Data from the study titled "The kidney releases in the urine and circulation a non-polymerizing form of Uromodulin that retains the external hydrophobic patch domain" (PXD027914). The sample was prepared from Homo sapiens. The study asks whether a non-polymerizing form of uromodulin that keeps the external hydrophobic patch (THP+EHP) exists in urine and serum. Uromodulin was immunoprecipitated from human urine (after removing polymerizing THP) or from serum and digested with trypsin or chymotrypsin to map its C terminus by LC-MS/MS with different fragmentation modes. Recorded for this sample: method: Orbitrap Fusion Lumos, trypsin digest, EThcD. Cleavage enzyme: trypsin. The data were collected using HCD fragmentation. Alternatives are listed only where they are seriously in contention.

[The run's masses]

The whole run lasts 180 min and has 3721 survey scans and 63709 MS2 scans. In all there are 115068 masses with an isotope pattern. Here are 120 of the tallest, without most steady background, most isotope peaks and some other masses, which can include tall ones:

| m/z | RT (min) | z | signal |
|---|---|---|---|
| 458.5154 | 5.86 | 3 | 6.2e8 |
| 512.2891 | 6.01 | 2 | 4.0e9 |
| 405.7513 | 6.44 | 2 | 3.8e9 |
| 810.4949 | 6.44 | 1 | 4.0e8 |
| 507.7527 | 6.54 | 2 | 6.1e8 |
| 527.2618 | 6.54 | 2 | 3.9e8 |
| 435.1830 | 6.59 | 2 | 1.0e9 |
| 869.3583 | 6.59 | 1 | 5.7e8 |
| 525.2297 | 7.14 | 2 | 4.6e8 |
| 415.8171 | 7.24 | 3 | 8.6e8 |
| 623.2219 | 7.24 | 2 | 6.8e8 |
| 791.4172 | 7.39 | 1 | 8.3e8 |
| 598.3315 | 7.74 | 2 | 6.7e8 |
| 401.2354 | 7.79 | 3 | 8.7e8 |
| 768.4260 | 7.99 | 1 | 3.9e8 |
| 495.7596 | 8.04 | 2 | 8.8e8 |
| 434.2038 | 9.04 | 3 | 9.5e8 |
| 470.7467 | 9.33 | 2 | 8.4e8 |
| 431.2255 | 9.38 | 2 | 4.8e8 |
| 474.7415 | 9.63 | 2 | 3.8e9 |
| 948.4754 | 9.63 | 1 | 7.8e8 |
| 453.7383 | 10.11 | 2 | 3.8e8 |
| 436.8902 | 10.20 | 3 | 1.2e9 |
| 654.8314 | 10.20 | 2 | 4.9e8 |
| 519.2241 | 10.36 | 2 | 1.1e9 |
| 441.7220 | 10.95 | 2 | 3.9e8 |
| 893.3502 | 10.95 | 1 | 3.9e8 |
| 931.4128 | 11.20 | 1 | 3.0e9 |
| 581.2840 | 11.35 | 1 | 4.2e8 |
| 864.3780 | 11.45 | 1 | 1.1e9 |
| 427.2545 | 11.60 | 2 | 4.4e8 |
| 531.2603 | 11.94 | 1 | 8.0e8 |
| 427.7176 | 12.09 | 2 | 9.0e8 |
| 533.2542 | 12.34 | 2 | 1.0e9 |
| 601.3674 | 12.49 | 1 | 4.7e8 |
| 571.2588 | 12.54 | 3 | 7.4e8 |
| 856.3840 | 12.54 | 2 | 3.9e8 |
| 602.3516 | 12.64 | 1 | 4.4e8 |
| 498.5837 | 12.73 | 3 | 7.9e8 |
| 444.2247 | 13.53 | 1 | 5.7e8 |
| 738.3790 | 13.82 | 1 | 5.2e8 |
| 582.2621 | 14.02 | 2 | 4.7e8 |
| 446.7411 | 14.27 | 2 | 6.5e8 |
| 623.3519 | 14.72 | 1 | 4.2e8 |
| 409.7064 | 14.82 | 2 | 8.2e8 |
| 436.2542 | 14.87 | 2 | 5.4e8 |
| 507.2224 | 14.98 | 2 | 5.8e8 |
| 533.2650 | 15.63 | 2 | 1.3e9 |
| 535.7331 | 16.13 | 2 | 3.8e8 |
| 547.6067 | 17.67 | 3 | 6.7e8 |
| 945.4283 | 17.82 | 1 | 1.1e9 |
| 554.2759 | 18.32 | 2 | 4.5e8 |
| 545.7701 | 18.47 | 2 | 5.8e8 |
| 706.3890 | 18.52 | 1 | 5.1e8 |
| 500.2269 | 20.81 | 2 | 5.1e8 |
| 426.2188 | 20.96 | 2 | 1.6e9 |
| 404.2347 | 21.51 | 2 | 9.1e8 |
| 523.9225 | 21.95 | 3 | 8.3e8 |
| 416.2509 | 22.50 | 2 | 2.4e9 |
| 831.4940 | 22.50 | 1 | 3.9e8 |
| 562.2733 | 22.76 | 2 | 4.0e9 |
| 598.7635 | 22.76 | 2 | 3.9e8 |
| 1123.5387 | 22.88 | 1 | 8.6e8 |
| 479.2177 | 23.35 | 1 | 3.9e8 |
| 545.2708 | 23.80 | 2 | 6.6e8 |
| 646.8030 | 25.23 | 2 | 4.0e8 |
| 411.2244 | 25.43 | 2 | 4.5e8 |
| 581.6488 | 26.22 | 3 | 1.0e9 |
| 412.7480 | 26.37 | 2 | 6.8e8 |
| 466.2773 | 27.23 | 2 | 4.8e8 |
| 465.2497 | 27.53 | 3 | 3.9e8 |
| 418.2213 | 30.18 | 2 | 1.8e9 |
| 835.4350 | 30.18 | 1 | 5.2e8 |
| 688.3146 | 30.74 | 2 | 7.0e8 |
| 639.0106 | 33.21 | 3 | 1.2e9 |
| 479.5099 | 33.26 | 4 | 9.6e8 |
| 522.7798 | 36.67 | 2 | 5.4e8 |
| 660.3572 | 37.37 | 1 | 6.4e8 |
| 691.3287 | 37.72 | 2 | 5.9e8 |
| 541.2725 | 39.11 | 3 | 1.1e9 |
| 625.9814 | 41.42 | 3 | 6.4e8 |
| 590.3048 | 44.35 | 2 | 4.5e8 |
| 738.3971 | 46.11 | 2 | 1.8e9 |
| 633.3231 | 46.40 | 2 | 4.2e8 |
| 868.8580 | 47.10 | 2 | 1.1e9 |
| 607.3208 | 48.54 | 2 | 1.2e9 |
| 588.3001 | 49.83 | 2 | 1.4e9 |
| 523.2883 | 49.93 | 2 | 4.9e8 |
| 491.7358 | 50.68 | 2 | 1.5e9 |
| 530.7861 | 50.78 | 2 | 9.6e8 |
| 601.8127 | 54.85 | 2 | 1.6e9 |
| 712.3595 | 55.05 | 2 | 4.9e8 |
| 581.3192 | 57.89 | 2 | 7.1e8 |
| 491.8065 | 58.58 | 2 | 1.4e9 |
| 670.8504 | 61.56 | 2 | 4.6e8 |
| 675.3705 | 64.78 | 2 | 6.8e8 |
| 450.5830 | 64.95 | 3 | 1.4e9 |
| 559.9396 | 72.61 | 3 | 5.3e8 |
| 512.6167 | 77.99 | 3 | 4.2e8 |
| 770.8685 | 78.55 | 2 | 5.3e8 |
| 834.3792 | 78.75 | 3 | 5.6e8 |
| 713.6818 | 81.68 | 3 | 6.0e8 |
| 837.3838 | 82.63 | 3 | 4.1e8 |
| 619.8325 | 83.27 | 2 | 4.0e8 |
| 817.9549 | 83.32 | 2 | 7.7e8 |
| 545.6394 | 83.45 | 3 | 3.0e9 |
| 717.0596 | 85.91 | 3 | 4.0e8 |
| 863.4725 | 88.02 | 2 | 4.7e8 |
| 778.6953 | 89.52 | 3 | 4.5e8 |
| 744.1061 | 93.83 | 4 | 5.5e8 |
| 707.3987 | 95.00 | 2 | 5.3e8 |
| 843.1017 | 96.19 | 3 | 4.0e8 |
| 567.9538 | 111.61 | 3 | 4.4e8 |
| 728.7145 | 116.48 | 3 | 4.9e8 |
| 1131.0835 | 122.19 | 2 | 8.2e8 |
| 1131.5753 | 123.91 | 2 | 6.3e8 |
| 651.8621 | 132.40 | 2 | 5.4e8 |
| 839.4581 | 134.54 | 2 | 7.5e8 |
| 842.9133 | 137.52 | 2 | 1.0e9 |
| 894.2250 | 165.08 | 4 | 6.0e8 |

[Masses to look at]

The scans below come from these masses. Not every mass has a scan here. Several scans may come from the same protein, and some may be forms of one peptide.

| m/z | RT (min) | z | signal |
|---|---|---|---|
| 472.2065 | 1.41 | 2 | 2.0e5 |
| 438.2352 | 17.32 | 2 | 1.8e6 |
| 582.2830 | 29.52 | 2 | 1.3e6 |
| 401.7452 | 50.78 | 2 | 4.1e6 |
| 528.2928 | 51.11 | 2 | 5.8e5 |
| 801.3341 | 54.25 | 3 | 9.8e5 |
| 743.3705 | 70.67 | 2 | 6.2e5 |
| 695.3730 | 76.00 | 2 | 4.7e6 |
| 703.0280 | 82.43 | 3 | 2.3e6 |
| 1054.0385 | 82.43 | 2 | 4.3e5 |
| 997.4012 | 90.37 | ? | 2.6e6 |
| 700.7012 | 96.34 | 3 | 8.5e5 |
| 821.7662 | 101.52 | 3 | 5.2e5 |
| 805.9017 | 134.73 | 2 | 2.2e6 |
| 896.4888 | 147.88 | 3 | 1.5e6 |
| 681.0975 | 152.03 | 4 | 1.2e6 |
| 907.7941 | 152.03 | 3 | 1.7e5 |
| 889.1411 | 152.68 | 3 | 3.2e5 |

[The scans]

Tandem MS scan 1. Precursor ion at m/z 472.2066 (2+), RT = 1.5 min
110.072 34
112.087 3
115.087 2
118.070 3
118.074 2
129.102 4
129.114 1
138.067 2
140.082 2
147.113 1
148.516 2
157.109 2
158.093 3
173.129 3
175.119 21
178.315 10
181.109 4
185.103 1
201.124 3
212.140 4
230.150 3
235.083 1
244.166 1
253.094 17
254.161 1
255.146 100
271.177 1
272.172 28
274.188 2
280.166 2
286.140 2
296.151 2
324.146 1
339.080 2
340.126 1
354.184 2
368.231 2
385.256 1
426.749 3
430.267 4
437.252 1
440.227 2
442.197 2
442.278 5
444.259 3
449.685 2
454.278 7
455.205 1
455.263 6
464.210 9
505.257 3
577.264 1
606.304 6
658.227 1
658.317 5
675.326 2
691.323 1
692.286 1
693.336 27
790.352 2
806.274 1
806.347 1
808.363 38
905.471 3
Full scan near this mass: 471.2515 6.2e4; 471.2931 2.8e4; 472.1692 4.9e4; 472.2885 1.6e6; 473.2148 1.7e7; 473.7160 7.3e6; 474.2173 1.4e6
Best candidate: unidentified

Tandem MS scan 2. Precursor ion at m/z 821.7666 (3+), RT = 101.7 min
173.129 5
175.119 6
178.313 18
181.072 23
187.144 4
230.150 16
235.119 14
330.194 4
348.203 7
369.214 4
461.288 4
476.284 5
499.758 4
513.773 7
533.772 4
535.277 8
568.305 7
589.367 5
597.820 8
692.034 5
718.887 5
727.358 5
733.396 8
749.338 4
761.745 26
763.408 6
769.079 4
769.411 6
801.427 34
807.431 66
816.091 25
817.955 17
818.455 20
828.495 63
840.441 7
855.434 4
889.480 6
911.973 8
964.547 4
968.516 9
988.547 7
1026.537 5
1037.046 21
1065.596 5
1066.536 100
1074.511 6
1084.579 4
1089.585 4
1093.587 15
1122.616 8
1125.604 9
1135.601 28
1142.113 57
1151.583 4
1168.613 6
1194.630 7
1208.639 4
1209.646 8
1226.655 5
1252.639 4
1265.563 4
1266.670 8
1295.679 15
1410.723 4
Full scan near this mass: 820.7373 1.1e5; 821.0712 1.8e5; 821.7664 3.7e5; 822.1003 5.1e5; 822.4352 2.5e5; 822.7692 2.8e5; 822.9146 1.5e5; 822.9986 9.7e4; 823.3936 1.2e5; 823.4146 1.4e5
Best candidate: (carb)-HPLHLLEDAVTKPELRPC(cam)PTP
Estimated confidence: 70%
Other candidates: something else (30%)
From: Agrin (AGRN, O00468), if the peptide is right
Fragment ions: {"181.072": "b1", "230.150": "internal TK", "348.203": "internal PLH", "461.288": "internal PLHL", "499.758": "b8²⁺", "533.772": "y9²⁺", "535.277": "b9²⁺", "597.820": "y10²⁺", "727.358": "y6", "733.396": "y13²⁺", "761.745": "y20³⁺", "816.091": "p-NH3³⁺", "840.441": "y7", "855.434": "y15²⁺", "911.973": "y16²⁺", "968.516": "y17²⁺", "1037.046": "y18²⁺", "1066.536": "y9", "1084.579": "y19-H2O²⁺", "1093.587": "y19²⁺", "1142.113": "y20²⁺", "1168.613": "b10", "1194.630": "y10", "1295.679": "y11"}

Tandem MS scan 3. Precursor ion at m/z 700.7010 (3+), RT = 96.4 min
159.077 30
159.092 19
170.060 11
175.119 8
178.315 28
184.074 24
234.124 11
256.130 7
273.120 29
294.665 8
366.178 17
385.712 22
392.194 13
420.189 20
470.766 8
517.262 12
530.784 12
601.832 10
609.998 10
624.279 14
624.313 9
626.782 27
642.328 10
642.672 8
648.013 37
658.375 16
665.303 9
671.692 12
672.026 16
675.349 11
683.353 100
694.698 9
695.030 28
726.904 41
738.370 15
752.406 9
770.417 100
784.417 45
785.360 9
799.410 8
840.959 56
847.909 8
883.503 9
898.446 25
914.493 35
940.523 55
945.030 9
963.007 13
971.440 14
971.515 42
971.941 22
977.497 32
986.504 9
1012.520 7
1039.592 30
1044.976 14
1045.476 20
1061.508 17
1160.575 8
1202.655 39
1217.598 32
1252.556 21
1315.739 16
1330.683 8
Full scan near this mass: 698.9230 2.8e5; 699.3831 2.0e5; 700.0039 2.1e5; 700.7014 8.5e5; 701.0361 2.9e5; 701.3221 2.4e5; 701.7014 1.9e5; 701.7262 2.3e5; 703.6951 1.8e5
Best candidate: SANFLDHLYVGIPRPSGEK
Estimated confidence: 99%
Other candidates: nothing close
From: T-cell immunomodulatory protein (ITFG1, Q8TB96)
Fragment ions: {"159.077": "b2", "273.120": "b3", "366.178": "internal LDH", "385.712": "y7²⁺", "392.194": "a4", "420.189": "b4", "470.766": "y9²⁺", "517.262": "y5", "601.832": "y11²⁺", "609.998": "y16³⁺", "624.313": "internal PRPSGE", "648.013": "y17³⁺", "658.375": "y12²⁺", "671.692": "y18³⁺", "672.026": "y18³⁺+i", "694.698": "p-H2O³⁺", "695.030": "p-NH3³⁺", "726.904": "y13²⁺", "752.406": "y7-H2O", "770.417": "y7", "784.417": "y14²⁺", "785.360": "b7", "883.503": "y8", "898.446": "b8", "914.493": "y16²⁺", "940.523": "y9", "963.007": "y17-NH3²⁺", "971.515": "y17²⁺", "977.497": "b18²⁺", "1039.592": "y10", "1061.508": "b9", "1160.575": "b10", "1202.655": "y11", "1217.598": "b11", "1315.739": "y12", "1330.683": "b12"}

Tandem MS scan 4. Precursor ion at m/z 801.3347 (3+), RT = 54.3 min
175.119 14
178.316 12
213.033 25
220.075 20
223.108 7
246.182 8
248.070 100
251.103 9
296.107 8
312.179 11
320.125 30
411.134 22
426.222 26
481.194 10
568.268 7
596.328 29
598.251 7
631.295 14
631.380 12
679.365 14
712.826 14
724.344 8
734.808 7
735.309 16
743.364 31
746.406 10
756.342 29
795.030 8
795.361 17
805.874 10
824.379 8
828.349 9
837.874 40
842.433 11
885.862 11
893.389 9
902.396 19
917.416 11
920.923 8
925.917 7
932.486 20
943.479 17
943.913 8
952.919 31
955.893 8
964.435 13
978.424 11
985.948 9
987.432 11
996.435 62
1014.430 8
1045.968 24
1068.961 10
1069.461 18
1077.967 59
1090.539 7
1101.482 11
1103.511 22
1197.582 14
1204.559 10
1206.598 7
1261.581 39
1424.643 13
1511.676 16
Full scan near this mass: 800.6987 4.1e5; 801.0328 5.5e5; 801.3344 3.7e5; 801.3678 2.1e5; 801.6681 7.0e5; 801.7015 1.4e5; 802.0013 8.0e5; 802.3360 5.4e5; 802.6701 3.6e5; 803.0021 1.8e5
Best candidate: SC(cam)YSTEYSYGTC(cam)TVM(ox)GINHR
Estimated confidence: 99%
Other candidates: nothing close
From: Defensin-6 (DEFA6, Q01524)
Fragment ions: {"175.119": "y1", "220.075": "a2", "223.108": "internal YS-CO", "248.070": "b2", "251.103": "internal YS", "312.179": "y2", "411.134": "b3", "426.222": "y3", "481.194": "internal YSTE", "596.328": "y5", "631.295": "y11²⁺", "679.365": "y6-CH4SO", "712.826": "y12²⁺", "724.344": "y13-CH4SO²⁺", "743.364": "y6", "756.342": "y13²⁺", "805.874": "y14-CH4SO²⁺", "837.874": "y14²⁺", "842.433": "y7", "893.389": "y15-H2O²⁺", "902.396": "y15²⁺", "920.923": "y16-CH4SO²⁺", "943.479": "y8", "943.913": "y16-H2O²⁺", "952.919": "y16²⁺", "964.435": "y17-CH4SO²⁺", "987.432": "y17-H2O²⁺", "996.435": "y17²⁺", "1045.968": "y18-CH4SO²⁺", "1068.961": "y18-H2O²⁺", "1069.461": "y18-NH3²⁺", "1077.967": "y18²⁺", "1103.511": "y9", "1197.582": "y11-CH4SO", "1204.559": "y10", "1261.581": "y11", "1424.643": "y12", "1511.676": "y13"}

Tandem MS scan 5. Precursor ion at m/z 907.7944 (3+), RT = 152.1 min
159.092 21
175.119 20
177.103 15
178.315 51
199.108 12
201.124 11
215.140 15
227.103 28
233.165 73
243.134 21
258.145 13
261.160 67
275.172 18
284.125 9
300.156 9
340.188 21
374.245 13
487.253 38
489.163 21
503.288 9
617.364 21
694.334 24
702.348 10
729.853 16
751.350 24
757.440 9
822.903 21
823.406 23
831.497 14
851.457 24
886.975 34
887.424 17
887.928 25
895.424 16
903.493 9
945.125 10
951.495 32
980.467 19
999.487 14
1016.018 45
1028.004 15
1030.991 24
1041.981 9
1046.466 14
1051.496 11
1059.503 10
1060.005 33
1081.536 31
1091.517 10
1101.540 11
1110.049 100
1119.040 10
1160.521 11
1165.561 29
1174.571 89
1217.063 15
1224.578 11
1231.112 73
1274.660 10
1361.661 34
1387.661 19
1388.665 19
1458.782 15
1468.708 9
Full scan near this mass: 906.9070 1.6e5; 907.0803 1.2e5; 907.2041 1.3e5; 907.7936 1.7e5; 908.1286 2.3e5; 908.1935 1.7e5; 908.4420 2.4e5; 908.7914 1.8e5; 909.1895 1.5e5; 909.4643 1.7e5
Best candidate: FIIEGMEEAGSVALEELVEKEKDR
Estimated confidence: 99%
Other candidates: nothing close
From: Beta-Ala-His dipeptidase (CNDP1, Q96KN2)
Fragment ions: {"175.119": "y1", "215.140": "internal IE-CO", "233.165": "a2", "243.134": "internal IE", "258.145": "internal EK", "261.160": "b2", "300.156": "internal IEG", "374.245": "b3", "503.288": "b4", "851.457": "y15²⁺", "886.975": "y16²⁺", "903.493": "y7", "951.495": "y17²⁺", "1016.018": "y18²⁺", "1081.536": "y19²⁺", "1101.540": "y20-NH3²⁺", "1110.049": "y20²⁺", "1165.561": "y21-H2O²⁺", "1174.571": "y21²⁺", "1231.112": "y22²⁺", "1274.660": "y10", "1458.782": "y12"}

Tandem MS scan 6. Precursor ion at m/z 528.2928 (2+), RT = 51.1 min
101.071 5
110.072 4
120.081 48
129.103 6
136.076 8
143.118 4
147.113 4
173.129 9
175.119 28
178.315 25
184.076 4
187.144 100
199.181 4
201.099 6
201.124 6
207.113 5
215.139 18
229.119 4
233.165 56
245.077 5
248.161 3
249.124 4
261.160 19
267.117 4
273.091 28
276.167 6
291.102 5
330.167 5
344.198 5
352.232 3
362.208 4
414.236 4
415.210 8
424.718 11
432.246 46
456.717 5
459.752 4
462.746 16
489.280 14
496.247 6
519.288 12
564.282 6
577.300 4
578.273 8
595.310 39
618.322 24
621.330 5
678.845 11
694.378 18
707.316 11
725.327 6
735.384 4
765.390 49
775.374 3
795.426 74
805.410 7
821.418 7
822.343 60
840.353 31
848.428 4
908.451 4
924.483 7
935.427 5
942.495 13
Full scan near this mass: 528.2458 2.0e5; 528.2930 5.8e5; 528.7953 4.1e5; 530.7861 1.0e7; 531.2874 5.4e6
Best candidate: LFTVYPSTK
Estimated confidence: 99%
Other candidates: nothing close
From: Hemoglobin subunit mu (HBM, Q6B0K9) (or a close relative)
Fragment ions: {"120.081": "imm. F", "129.103": "y1-H2O", "136.076": "imm. Y", "147.113": "y1", "173.129": "internal TV-CO", "201.124": "internal TV", "233.165": "a2", "248.161": "y2", "249.124": "internal FT", "261.160": "b2", "344.198": "b3-H2O", "362.208": "b3", "414.236": "y4-H2O", "432.246": "y4", "462.746": "y8-H2O²⁺", "519.288": "p-H2O²⁺", "577.300": "y5-H2O", "595.310": "y5", "694.378": "y6", "795.426": "y7", "924.483": "y8-H2O", "942.495": "y8"}

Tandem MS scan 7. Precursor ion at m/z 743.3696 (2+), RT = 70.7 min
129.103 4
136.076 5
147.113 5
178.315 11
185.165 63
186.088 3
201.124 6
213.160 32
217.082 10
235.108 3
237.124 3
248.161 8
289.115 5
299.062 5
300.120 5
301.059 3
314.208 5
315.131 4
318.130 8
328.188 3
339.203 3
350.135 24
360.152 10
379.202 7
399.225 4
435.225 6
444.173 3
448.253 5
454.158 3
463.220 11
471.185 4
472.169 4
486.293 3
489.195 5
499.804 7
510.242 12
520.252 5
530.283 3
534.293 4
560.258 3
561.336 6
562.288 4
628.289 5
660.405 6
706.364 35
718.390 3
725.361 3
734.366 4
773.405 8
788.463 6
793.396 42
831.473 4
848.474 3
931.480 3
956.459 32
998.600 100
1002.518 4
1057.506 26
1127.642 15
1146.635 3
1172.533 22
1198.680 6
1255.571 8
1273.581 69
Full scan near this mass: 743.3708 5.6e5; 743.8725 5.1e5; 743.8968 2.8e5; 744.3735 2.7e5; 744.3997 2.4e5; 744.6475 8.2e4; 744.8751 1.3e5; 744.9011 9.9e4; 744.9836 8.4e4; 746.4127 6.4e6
Best candidate: LVTDTYSPVMMTK
Estimated confidence: 99%
Other candidates: nothing close
From: Xaa-Pro aminopeptidase 2 (XPNPEP2, O43895)
Fragment ions: {"129.103": "y1-H2O", "136.076": "imm. Y", "147.113": "y1", "185.165": "a2", "201.124": "internal VT", "213.160": "b2", "217.082": "internal TD", "248.161": "y2", "300.120": "internal TDT-H2O", "314.208": "b3", "318.130": "internal TDT", "379.202": "y3", "510.242": "y4", "520.252": "y9-H2O²⁺", "530.283": "b5", "560.258": "internal PVMMT", "628.289": "y11-H2O²⁺", "706.364": "y6", "734.366": "p-H2O²⁺", "793.396": "y7", "956.459": "y8", "1057.506": "y9", "1172.533": "y10", "1255.571": "y11-H2O", "1273.581": "y11"}

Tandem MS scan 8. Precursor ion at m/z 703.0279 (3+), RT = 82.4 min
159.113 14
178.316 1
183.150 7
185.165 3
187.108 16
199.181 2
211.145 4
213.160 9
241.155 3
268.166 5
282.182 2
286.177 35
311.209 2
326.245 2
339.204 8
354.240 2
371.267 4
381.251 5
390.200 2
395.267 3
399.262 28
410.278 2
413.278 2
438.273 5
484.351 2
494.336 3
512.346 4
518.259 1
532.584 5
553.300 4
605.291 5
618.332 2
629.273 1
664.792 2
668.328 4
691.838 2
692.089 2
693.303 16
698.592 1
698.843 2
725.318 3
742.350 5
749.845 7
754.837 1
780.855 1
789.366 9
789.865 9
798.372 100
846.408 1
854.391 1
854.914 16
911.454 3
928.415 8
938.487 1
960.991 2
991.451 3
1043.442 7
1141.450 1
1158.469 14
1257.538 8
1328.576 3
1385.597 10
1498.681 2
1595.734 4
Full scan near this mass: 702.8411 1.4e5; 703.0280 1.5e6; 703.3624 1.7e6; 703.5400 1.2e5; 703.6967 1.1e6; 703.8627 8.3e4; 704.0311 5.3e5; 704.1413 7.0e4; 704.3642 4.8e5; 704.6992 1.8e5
Best candidate: SVVLIPLGAVDDGEHSQNEK
Estimated confidence: 99%
Other candidates: nothing close
From: Beta-Ala-His dipeptidase (CNDP1, Q96KN2)
Fragment ions: {"159.113": "a2", "183.150": "internal IP-CO", "185.165": "internal VL-CO", "187.108": "b2", "211.145": "internal IP", "213.160": "internal VL", "268.166": "b3-H2O", "286.177": "b3", "326.245": "internal VLI", "339.204": "internal PLGA", "371.267": "a4", "381.251": "b4-H2O", "390.200": "y3", "399.262": "b4", "438.273": "internal PLGAV", "484.351": "a5", "494.336": "b5-H2O", "512.346": "b5", "518.259": "y4", "553.300": "internal PLGAVD", "605.291": "y5", "629.273": "y11²⁺", "664.792": "y12²⁺", "693.303": "y13²⁺", "725.318": "y6-NH3", "742.350": "y6", "749.845": "y14²⁺", "789.366": "y15-H2O²⁺", "789.865": "y15-NH3²⁺", "798.372": "y15²⁺", "846.408": "y16-NH3²⁺", "854.914": "y16²⁺", "911.454": "y17²⁺", "928.415": "y8", "960.991": "y18²⁺", "1043.442": "y9", "1141.450": "y10-NH3", "1158.469": "y10", "1257.538": "y11", "1328.576": "y12", "1385.597": "y13", "1498.681": "y14", "1595.734": "y15"}

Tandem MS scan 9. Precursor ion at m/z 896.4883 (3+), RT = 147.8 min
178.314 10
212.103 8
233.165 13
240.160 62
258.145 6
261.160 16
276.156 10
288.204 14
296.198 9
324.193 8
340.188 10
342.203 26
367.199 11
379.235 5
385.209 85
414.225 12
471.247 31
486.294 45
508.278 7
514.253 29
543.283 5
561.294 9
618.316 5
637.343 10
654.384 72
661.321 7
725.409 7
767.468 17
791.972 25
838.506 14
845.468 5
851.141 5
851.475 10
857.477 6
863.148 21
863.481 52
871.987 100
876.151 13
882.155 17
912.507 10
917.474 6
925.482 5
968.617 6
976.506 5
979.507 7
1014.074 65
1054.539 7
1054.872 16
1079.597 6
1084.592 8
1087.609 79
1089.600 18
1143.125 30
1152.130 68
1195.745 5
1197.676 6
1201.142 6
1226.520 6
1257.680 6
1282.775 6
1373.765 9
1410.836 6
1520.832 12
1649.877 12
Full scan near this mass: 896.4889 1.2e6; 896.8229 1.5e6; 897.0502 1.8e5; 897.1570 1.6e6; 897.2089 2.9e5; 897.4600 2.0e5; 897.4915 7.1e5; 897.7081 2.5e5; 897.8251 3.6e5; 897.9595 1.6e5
Best candidate: unknown

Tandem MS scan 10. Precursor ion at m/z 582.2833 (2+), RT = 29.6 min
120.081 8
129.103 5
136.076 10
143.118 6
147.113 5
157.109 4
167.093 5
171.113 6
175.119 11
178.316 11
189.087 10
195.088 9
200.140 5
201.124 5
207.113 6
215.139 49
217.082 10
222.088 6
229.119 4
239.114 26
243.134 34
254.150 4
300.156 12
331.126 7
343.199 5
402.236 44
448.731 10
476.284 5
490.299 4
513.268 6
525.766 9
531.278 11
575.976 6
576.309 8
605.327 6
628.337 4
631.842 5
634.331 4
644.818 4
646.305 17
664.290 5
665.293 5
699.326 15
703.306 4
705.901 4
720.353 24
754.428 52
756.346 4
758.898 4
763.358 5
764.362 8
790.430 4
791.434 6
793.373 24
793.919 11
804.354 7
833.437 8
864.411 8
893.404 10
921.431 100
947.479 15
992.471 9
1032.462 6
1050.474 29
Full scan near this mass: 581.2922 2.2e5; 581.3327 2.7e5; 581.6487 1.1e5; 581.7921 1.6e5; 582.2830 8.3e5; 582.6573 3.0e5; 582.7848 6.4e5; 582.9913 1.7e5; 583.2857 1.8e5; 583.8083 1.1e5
Best candidate: IEGAFDEPGTK
Estimated confidence: 99%
Other candidates: nothing close
From: Beta-Ala-His dipeptidase (CNDP1, Q96KN2)
Fragment ions: {"120.081": "imm. F", "129.103": "y1-H2O", "147.113": "y1", "215.139": "a2", "243.134": "b2", "300.156": "b3", "402.236": "y4", "513.268": "y5-H2O", "531.278": "y5", "646.305": "y6", "793.373": "y7", "864.411": "y8", "921.431": "y9", "1032.462": "y10-H2O", "1050.474": "y10"}

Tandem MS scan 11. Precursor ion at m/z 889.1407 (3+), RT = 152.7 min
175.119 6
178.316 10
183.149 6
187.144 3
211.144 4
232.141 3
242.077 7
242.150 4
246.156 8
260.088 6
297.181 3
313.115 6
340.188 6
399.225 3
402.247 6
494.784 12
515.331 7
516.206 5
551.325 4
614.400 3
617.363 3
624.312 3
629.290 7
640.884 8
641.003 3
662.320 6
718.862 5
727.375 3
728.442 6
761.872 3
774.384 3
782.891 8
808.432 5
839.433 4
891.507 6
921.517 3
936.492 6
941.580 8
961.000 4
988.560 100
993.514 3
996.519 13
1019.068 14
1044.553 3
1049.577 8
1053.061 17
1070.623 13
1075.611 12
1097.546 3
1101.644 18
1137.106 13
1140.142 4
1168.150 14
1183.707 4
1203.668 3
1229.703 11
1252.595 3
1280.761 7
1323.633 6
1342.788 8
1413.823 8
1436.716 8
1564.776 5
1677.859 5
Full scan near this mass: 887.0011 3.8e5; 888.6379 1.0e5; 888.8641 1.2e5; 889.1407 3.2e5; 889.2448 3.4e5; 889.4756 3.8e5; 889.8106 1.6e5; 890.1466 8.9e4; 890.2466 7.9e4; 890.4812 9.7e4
Best candidate: N(deam)GSAGQLSQSAHLALQLPYNVLGLGR
Estimated confidence: 98%
Other candidates: nothing close
From: T-cell immunomodulatory protein (ITFG1, Q8TB96)
Fragment ions: {"175.119": "y1", "183.149": "internal LP-CO", "211.144": "internal LP", "232.141": "y2", "242.077": "b3-H2O", "242.150": "internal QL", "260.088": "b3", "313.115": "b4-H2O", "402.247": "y4", "494.784": "y9²⁺", "515.331": "y5", "516.206": "b6", "551.325": "y10²⁺", "614.400": "y6", "629.290": "b7", "662.320": "b14²⁺", "718.862": "b15²⁺", "728.442": "y7", "774.384": "b16-NH3²⁺", "782.891": "b16²⁺", "839.433": "b17²⁺", "891.507": "y8", "988.560": "y9", "1019.068": "y19²⁺", "1075.611": "y20²⁺", "1101.644": "y10", "1168.150": "y22²⁺", "1203.668": "y23²⁺", "1229.703": "y11", "1252.595": "b13", "1323.633": "b14", "1342.788": "y12", "1413.823": "y13", "1436.716": "b15", "1564.776": "b16", "1677.859": "b17"}

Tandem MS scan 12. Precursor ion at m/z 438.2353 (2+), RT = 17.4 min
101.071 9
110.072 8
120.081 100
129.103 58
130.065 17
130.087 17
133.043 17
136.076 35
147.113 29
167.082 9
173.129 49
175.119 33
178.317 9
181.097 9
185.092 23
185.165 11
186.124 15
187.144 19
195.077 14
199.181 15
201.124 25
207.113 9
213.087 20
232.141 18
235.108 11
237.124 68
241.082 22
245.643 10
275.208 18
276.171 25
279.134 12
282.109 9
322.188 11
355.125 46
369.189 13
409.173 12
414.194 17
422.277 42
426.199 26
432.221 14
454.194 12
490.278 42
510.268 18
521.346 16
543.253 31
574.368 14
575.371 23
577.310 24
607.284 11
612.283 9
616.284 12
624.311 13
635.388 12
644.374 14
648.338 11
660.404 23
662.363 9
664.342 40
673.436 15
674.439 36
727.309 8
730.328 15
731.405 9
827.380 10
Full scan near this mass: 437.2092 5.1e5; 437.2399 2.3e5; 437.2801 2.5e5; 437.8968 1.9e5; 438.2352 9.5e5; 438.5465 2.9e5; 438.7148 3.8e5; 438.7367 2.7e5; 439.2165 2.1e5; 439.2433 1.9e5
Best candidate: (pyro)-QENVFKK
Estimated confidence: 99%
Other candidates: nothing close
From: Agrin (AGRN, O00468)
Fragment ions: {"101.071": "imm. Q", "120.081": "imm. F", "129.103": "y1-H2O", "130.087": "y1-NH3", "147.113": "y1", "213.087": "a2", "241.082": "b2", "275.208": "y2", "355.125": "b3", "422.277": "y3", "426.199": "a4", "454.194": "b4", "521.346": "y4", "635.388": "y5"}

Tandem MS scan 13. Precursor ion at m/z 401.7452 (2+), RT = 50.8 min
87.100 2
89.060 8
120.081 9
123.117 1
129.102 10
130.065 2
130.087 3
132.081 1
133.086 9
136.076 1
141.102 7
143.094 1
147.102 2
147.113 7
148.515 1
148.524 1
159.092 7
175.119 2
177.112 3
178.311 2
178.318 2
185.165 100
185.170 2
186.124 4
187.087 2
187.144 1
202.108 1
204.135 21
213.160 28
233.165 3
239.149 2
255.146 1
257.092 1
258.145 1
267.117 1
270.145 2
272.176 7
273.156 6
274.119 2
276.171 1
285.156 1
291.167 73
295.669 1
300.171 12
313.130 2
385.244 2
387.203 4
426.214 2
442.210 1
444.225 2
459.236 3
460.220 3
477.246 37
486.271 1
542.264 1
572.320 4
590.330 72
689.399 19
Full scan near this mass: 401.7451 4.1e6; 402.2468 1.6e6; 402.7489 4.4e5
Best candidate: LVLWSGK
Estimated confidence: 99%
Other candidates: nothing close
From: Agrin (AGRN, O00468)
Fragment ions: {"129.102": "y1-H2O", "130.087": "y1-NH3", "147.113": "y1", "159.092": "imm. W", "185.165": "a2", "186.124": "y2-H2O", "204.135": "y2", "213.160": "b2", "272.176": "internal LW-CO", "273.156": "y3-H2O", "274.119": "internal WS", "291.167": "y3", "295.669": "y5²⁺", "300.171": "internal LW", "387.203": "internal LWS", "444.225": "internal LWSG", "459.236": "y4-H2O", "460.220": "y4-NH3", "477.246": "y4", "486.271": "internal VLWS", "572.320": "y5-H2O", "590.330": "y5", "689.399": "y6"}

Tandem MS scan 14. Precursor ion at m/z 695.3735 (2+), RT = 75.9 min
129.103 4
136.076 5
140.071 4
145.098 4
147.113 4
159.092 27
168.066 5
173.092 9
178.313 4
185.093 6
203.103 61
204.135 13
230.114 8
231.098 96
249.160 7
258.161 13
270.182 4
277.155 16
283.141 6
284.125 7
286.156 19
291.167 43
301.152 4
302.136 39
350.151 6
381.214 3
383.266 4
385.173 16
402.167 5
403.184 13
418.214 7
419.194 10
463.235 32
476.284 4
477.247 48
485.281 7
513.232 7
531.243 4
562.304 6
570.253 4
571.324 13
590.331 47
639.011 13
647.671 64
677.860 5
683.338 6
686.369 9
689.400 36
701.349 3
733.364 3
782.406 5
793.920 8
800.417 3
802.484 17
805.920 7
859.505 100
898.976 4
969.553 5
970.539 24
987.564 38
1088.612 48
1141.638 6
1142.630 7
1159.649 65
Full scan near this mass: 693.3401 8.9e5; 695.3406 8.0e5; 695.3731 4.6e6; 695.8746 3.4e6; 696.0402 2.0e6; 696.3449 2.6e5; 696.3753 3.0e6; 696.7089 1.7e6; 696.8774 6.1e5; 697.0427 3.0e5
Against scan 13, this peptide measures about 587.26 Da heavier. The peaks in common include scan 13's y1, y2, y3, y4, y5 and y6. Moved by the same mass: scan 13's b2 to 800.417 (b8 here).
Best candidate: TEATQGLVLWSGK
Estimated confidence: 99%
Other candidates: nothing close
From: Agrin (AGRN, O00468)
Fragment ions: {"129.103": "y1-H2O", "145.098": "internal AT-CO", "147.113": "y1", "159.092": "imm. W", "173.092": "internal AT", "203.103": "a2", "204.135": "y2", "230.114": "internal TQ", "231.098": "b2", "270.182": "internal GLV", "283.141": "internal ATQ-H2O", "284.125": "b3-H2O", "291.167": "y3", "301.152": "internal ATQ", "302.136": "b3", "383.266": "internal GLVL", "385.173": "b4-H2O", "403.184": "b4", "477.247": "y4", "485.281": "y9-H2O²⁺", "513.232": "b5-H2O", "531.243": "b5", "570.253": "b6-H2O", "571.324": "y11-H2O²⁺", "590.331": "y5", "683.338": "b7-H2O", "686.369": "p-H2O²⁺", "689.400": "y6", "701.349": "b7", "782.406": "b8-H2O", "800.417": "b8", "802.484": "y7", "859.505": "y8", "969.553": "y9-H2O", "970.539": "y9-NH3", "987.564": "y9", "1088.612": "y10", "1141.638": "y11-H2O", "1142.630": "y11-NH3", "1159.649": "y11"}

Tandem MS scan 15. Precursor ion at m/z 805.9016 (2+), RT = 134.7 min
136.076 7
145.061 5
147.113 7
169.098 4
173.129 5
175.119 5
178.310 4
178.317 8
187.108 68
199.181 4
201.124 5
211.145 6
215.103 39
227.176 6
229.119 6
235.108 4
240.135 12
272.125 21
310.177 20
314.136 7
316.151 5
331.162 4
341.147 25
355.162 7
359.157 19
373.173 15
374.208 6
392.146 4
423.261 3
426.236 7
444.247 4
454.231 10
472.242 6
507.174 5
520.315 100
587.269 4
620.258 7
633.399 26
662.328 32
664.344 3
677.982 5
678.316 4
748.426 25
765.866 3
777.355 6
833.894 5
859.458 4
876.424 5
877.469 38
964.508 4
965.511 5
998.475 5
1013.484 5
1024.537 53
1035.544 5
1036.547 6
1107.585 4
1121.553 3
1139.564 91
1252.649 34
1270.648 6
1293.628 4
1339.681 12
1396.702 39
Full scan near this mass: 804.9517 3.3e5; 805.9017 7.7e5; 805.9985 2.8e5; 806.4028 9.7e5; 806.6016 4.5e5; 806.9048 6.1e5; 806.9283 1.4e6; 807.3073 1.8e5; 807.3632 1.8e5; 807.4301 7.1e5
Best candidate: DVGSLDFEDLPLYK
Estimated confidence: 99%
Other candidates: nothing close
From: Lysophospholipase D GDPD3 (GDPD3, Q7L5L3)
Fragment ions: {"136.076": "imm. Y", "145.061": "internal GS", "147.113": "y1", "173.129": "internal SL-CO", "187.108": "a2", "201.124": "internal SL", "211.145": "internal LP", "215.103": "b2", "229.119": "internal LD", "272.125": "b3", "310.177": "y2", "316.151": "internal SLD", "331.162": "a4", "341.147": "b4-H2O", "359.157": "b4", "373.173": "internal GSLD", "374.208": "internal PLY", "392.146": "internal DFE", "423.261": "y3", "444.247": "a5", "454.231": "b5-H2O", "472.242": "b5", "507.174": "internal DFED", "520.315": "y4", "587.269": "b6", "633.399": "y5", "748.426": "y6", "859.458": "y7-H2O", "877.469": "y7", "1024.537": "y8", "1121.553": "y9-H2O", "1139.564": "y9", "1252.649": "y10", "1339.681": "y11", "1396.702": "y12"}

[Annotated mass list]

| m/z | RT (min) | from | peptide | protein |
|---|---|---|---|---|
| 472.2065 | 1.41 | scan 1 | no label | - |
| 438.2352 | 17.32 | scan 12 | (pyro)-QENVFKK | AGRN |
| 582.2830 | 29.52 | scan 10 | IEGAFDEPGTK | CNDP1 |
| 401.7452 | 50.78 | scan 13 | LVLWSGK | AGRN |
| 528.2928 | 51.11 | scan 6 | LFTVYPSTK | HBM (or a close relative) |
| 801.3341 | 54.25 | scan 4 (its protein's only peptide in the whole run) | SC(cam)YSTEYSYGTC(cam)TVM(ox)GINHR | DEFA6 (rests on one peptide) |
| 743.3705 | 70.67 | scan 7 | LVTDTYSPVMMTK | XPNPEP2 |
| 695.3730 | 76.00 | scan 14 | TEATQGLVLWSGK | AGRN |
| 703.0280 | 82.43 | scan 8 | SVVLIPLGAVDDGEHSQNEK | CNDP1 |
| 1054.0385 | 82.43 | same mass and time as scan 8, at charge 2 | SVVLIPLGAVDDGEHSQNEK | CNDP1 |
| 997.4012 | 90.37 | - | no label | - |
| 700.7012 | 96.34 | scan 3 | SANFLDHLYVGIPRPSGEK | ITFG1 |
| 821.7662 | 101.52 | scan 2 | (carb)-HPLHLLEDAVTKPELRPC(cam)PTP (uncertain) | AGRN, if the peptide is right |
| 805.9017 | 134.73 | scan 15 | DVGSLDFEDLPLYK | GDPD3 |
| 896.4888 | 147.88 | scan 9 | no label | - |
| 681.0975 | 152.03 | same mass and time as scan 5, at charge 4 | FIIEGMEEAGSVALEELVEKEKDR | CNDP1 |
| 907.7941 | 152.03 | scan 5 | FIIEGMEEAGSVALEELVEKEKDR | CNDP1 |
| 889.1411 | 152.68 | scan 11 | N(deam)GSAGQLSQSAHLALQLPYNVLGLGR | ITFG1 |

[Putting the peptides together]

- Scans 3 and 11: 2 peptides of T-cell immunomodulatory protein (ITFG1, Q8TB96). These scans cover residues 482-526 of its 612 residues.
- Scans 5, 8 and 10: 3 peptides of Beta-Ala-His dipeptidase (CNDP1, Q96KN2). These scans cover residues 193-216, 352-362 and 464-483 of its 507 residues.
- Scans 12, 13 and 14: 3 peptides of Agrin (AGRN, O00468). These scans cover residues 306-312 and 1922-1934 of its 2068 residues. Scan 2 may belong here too.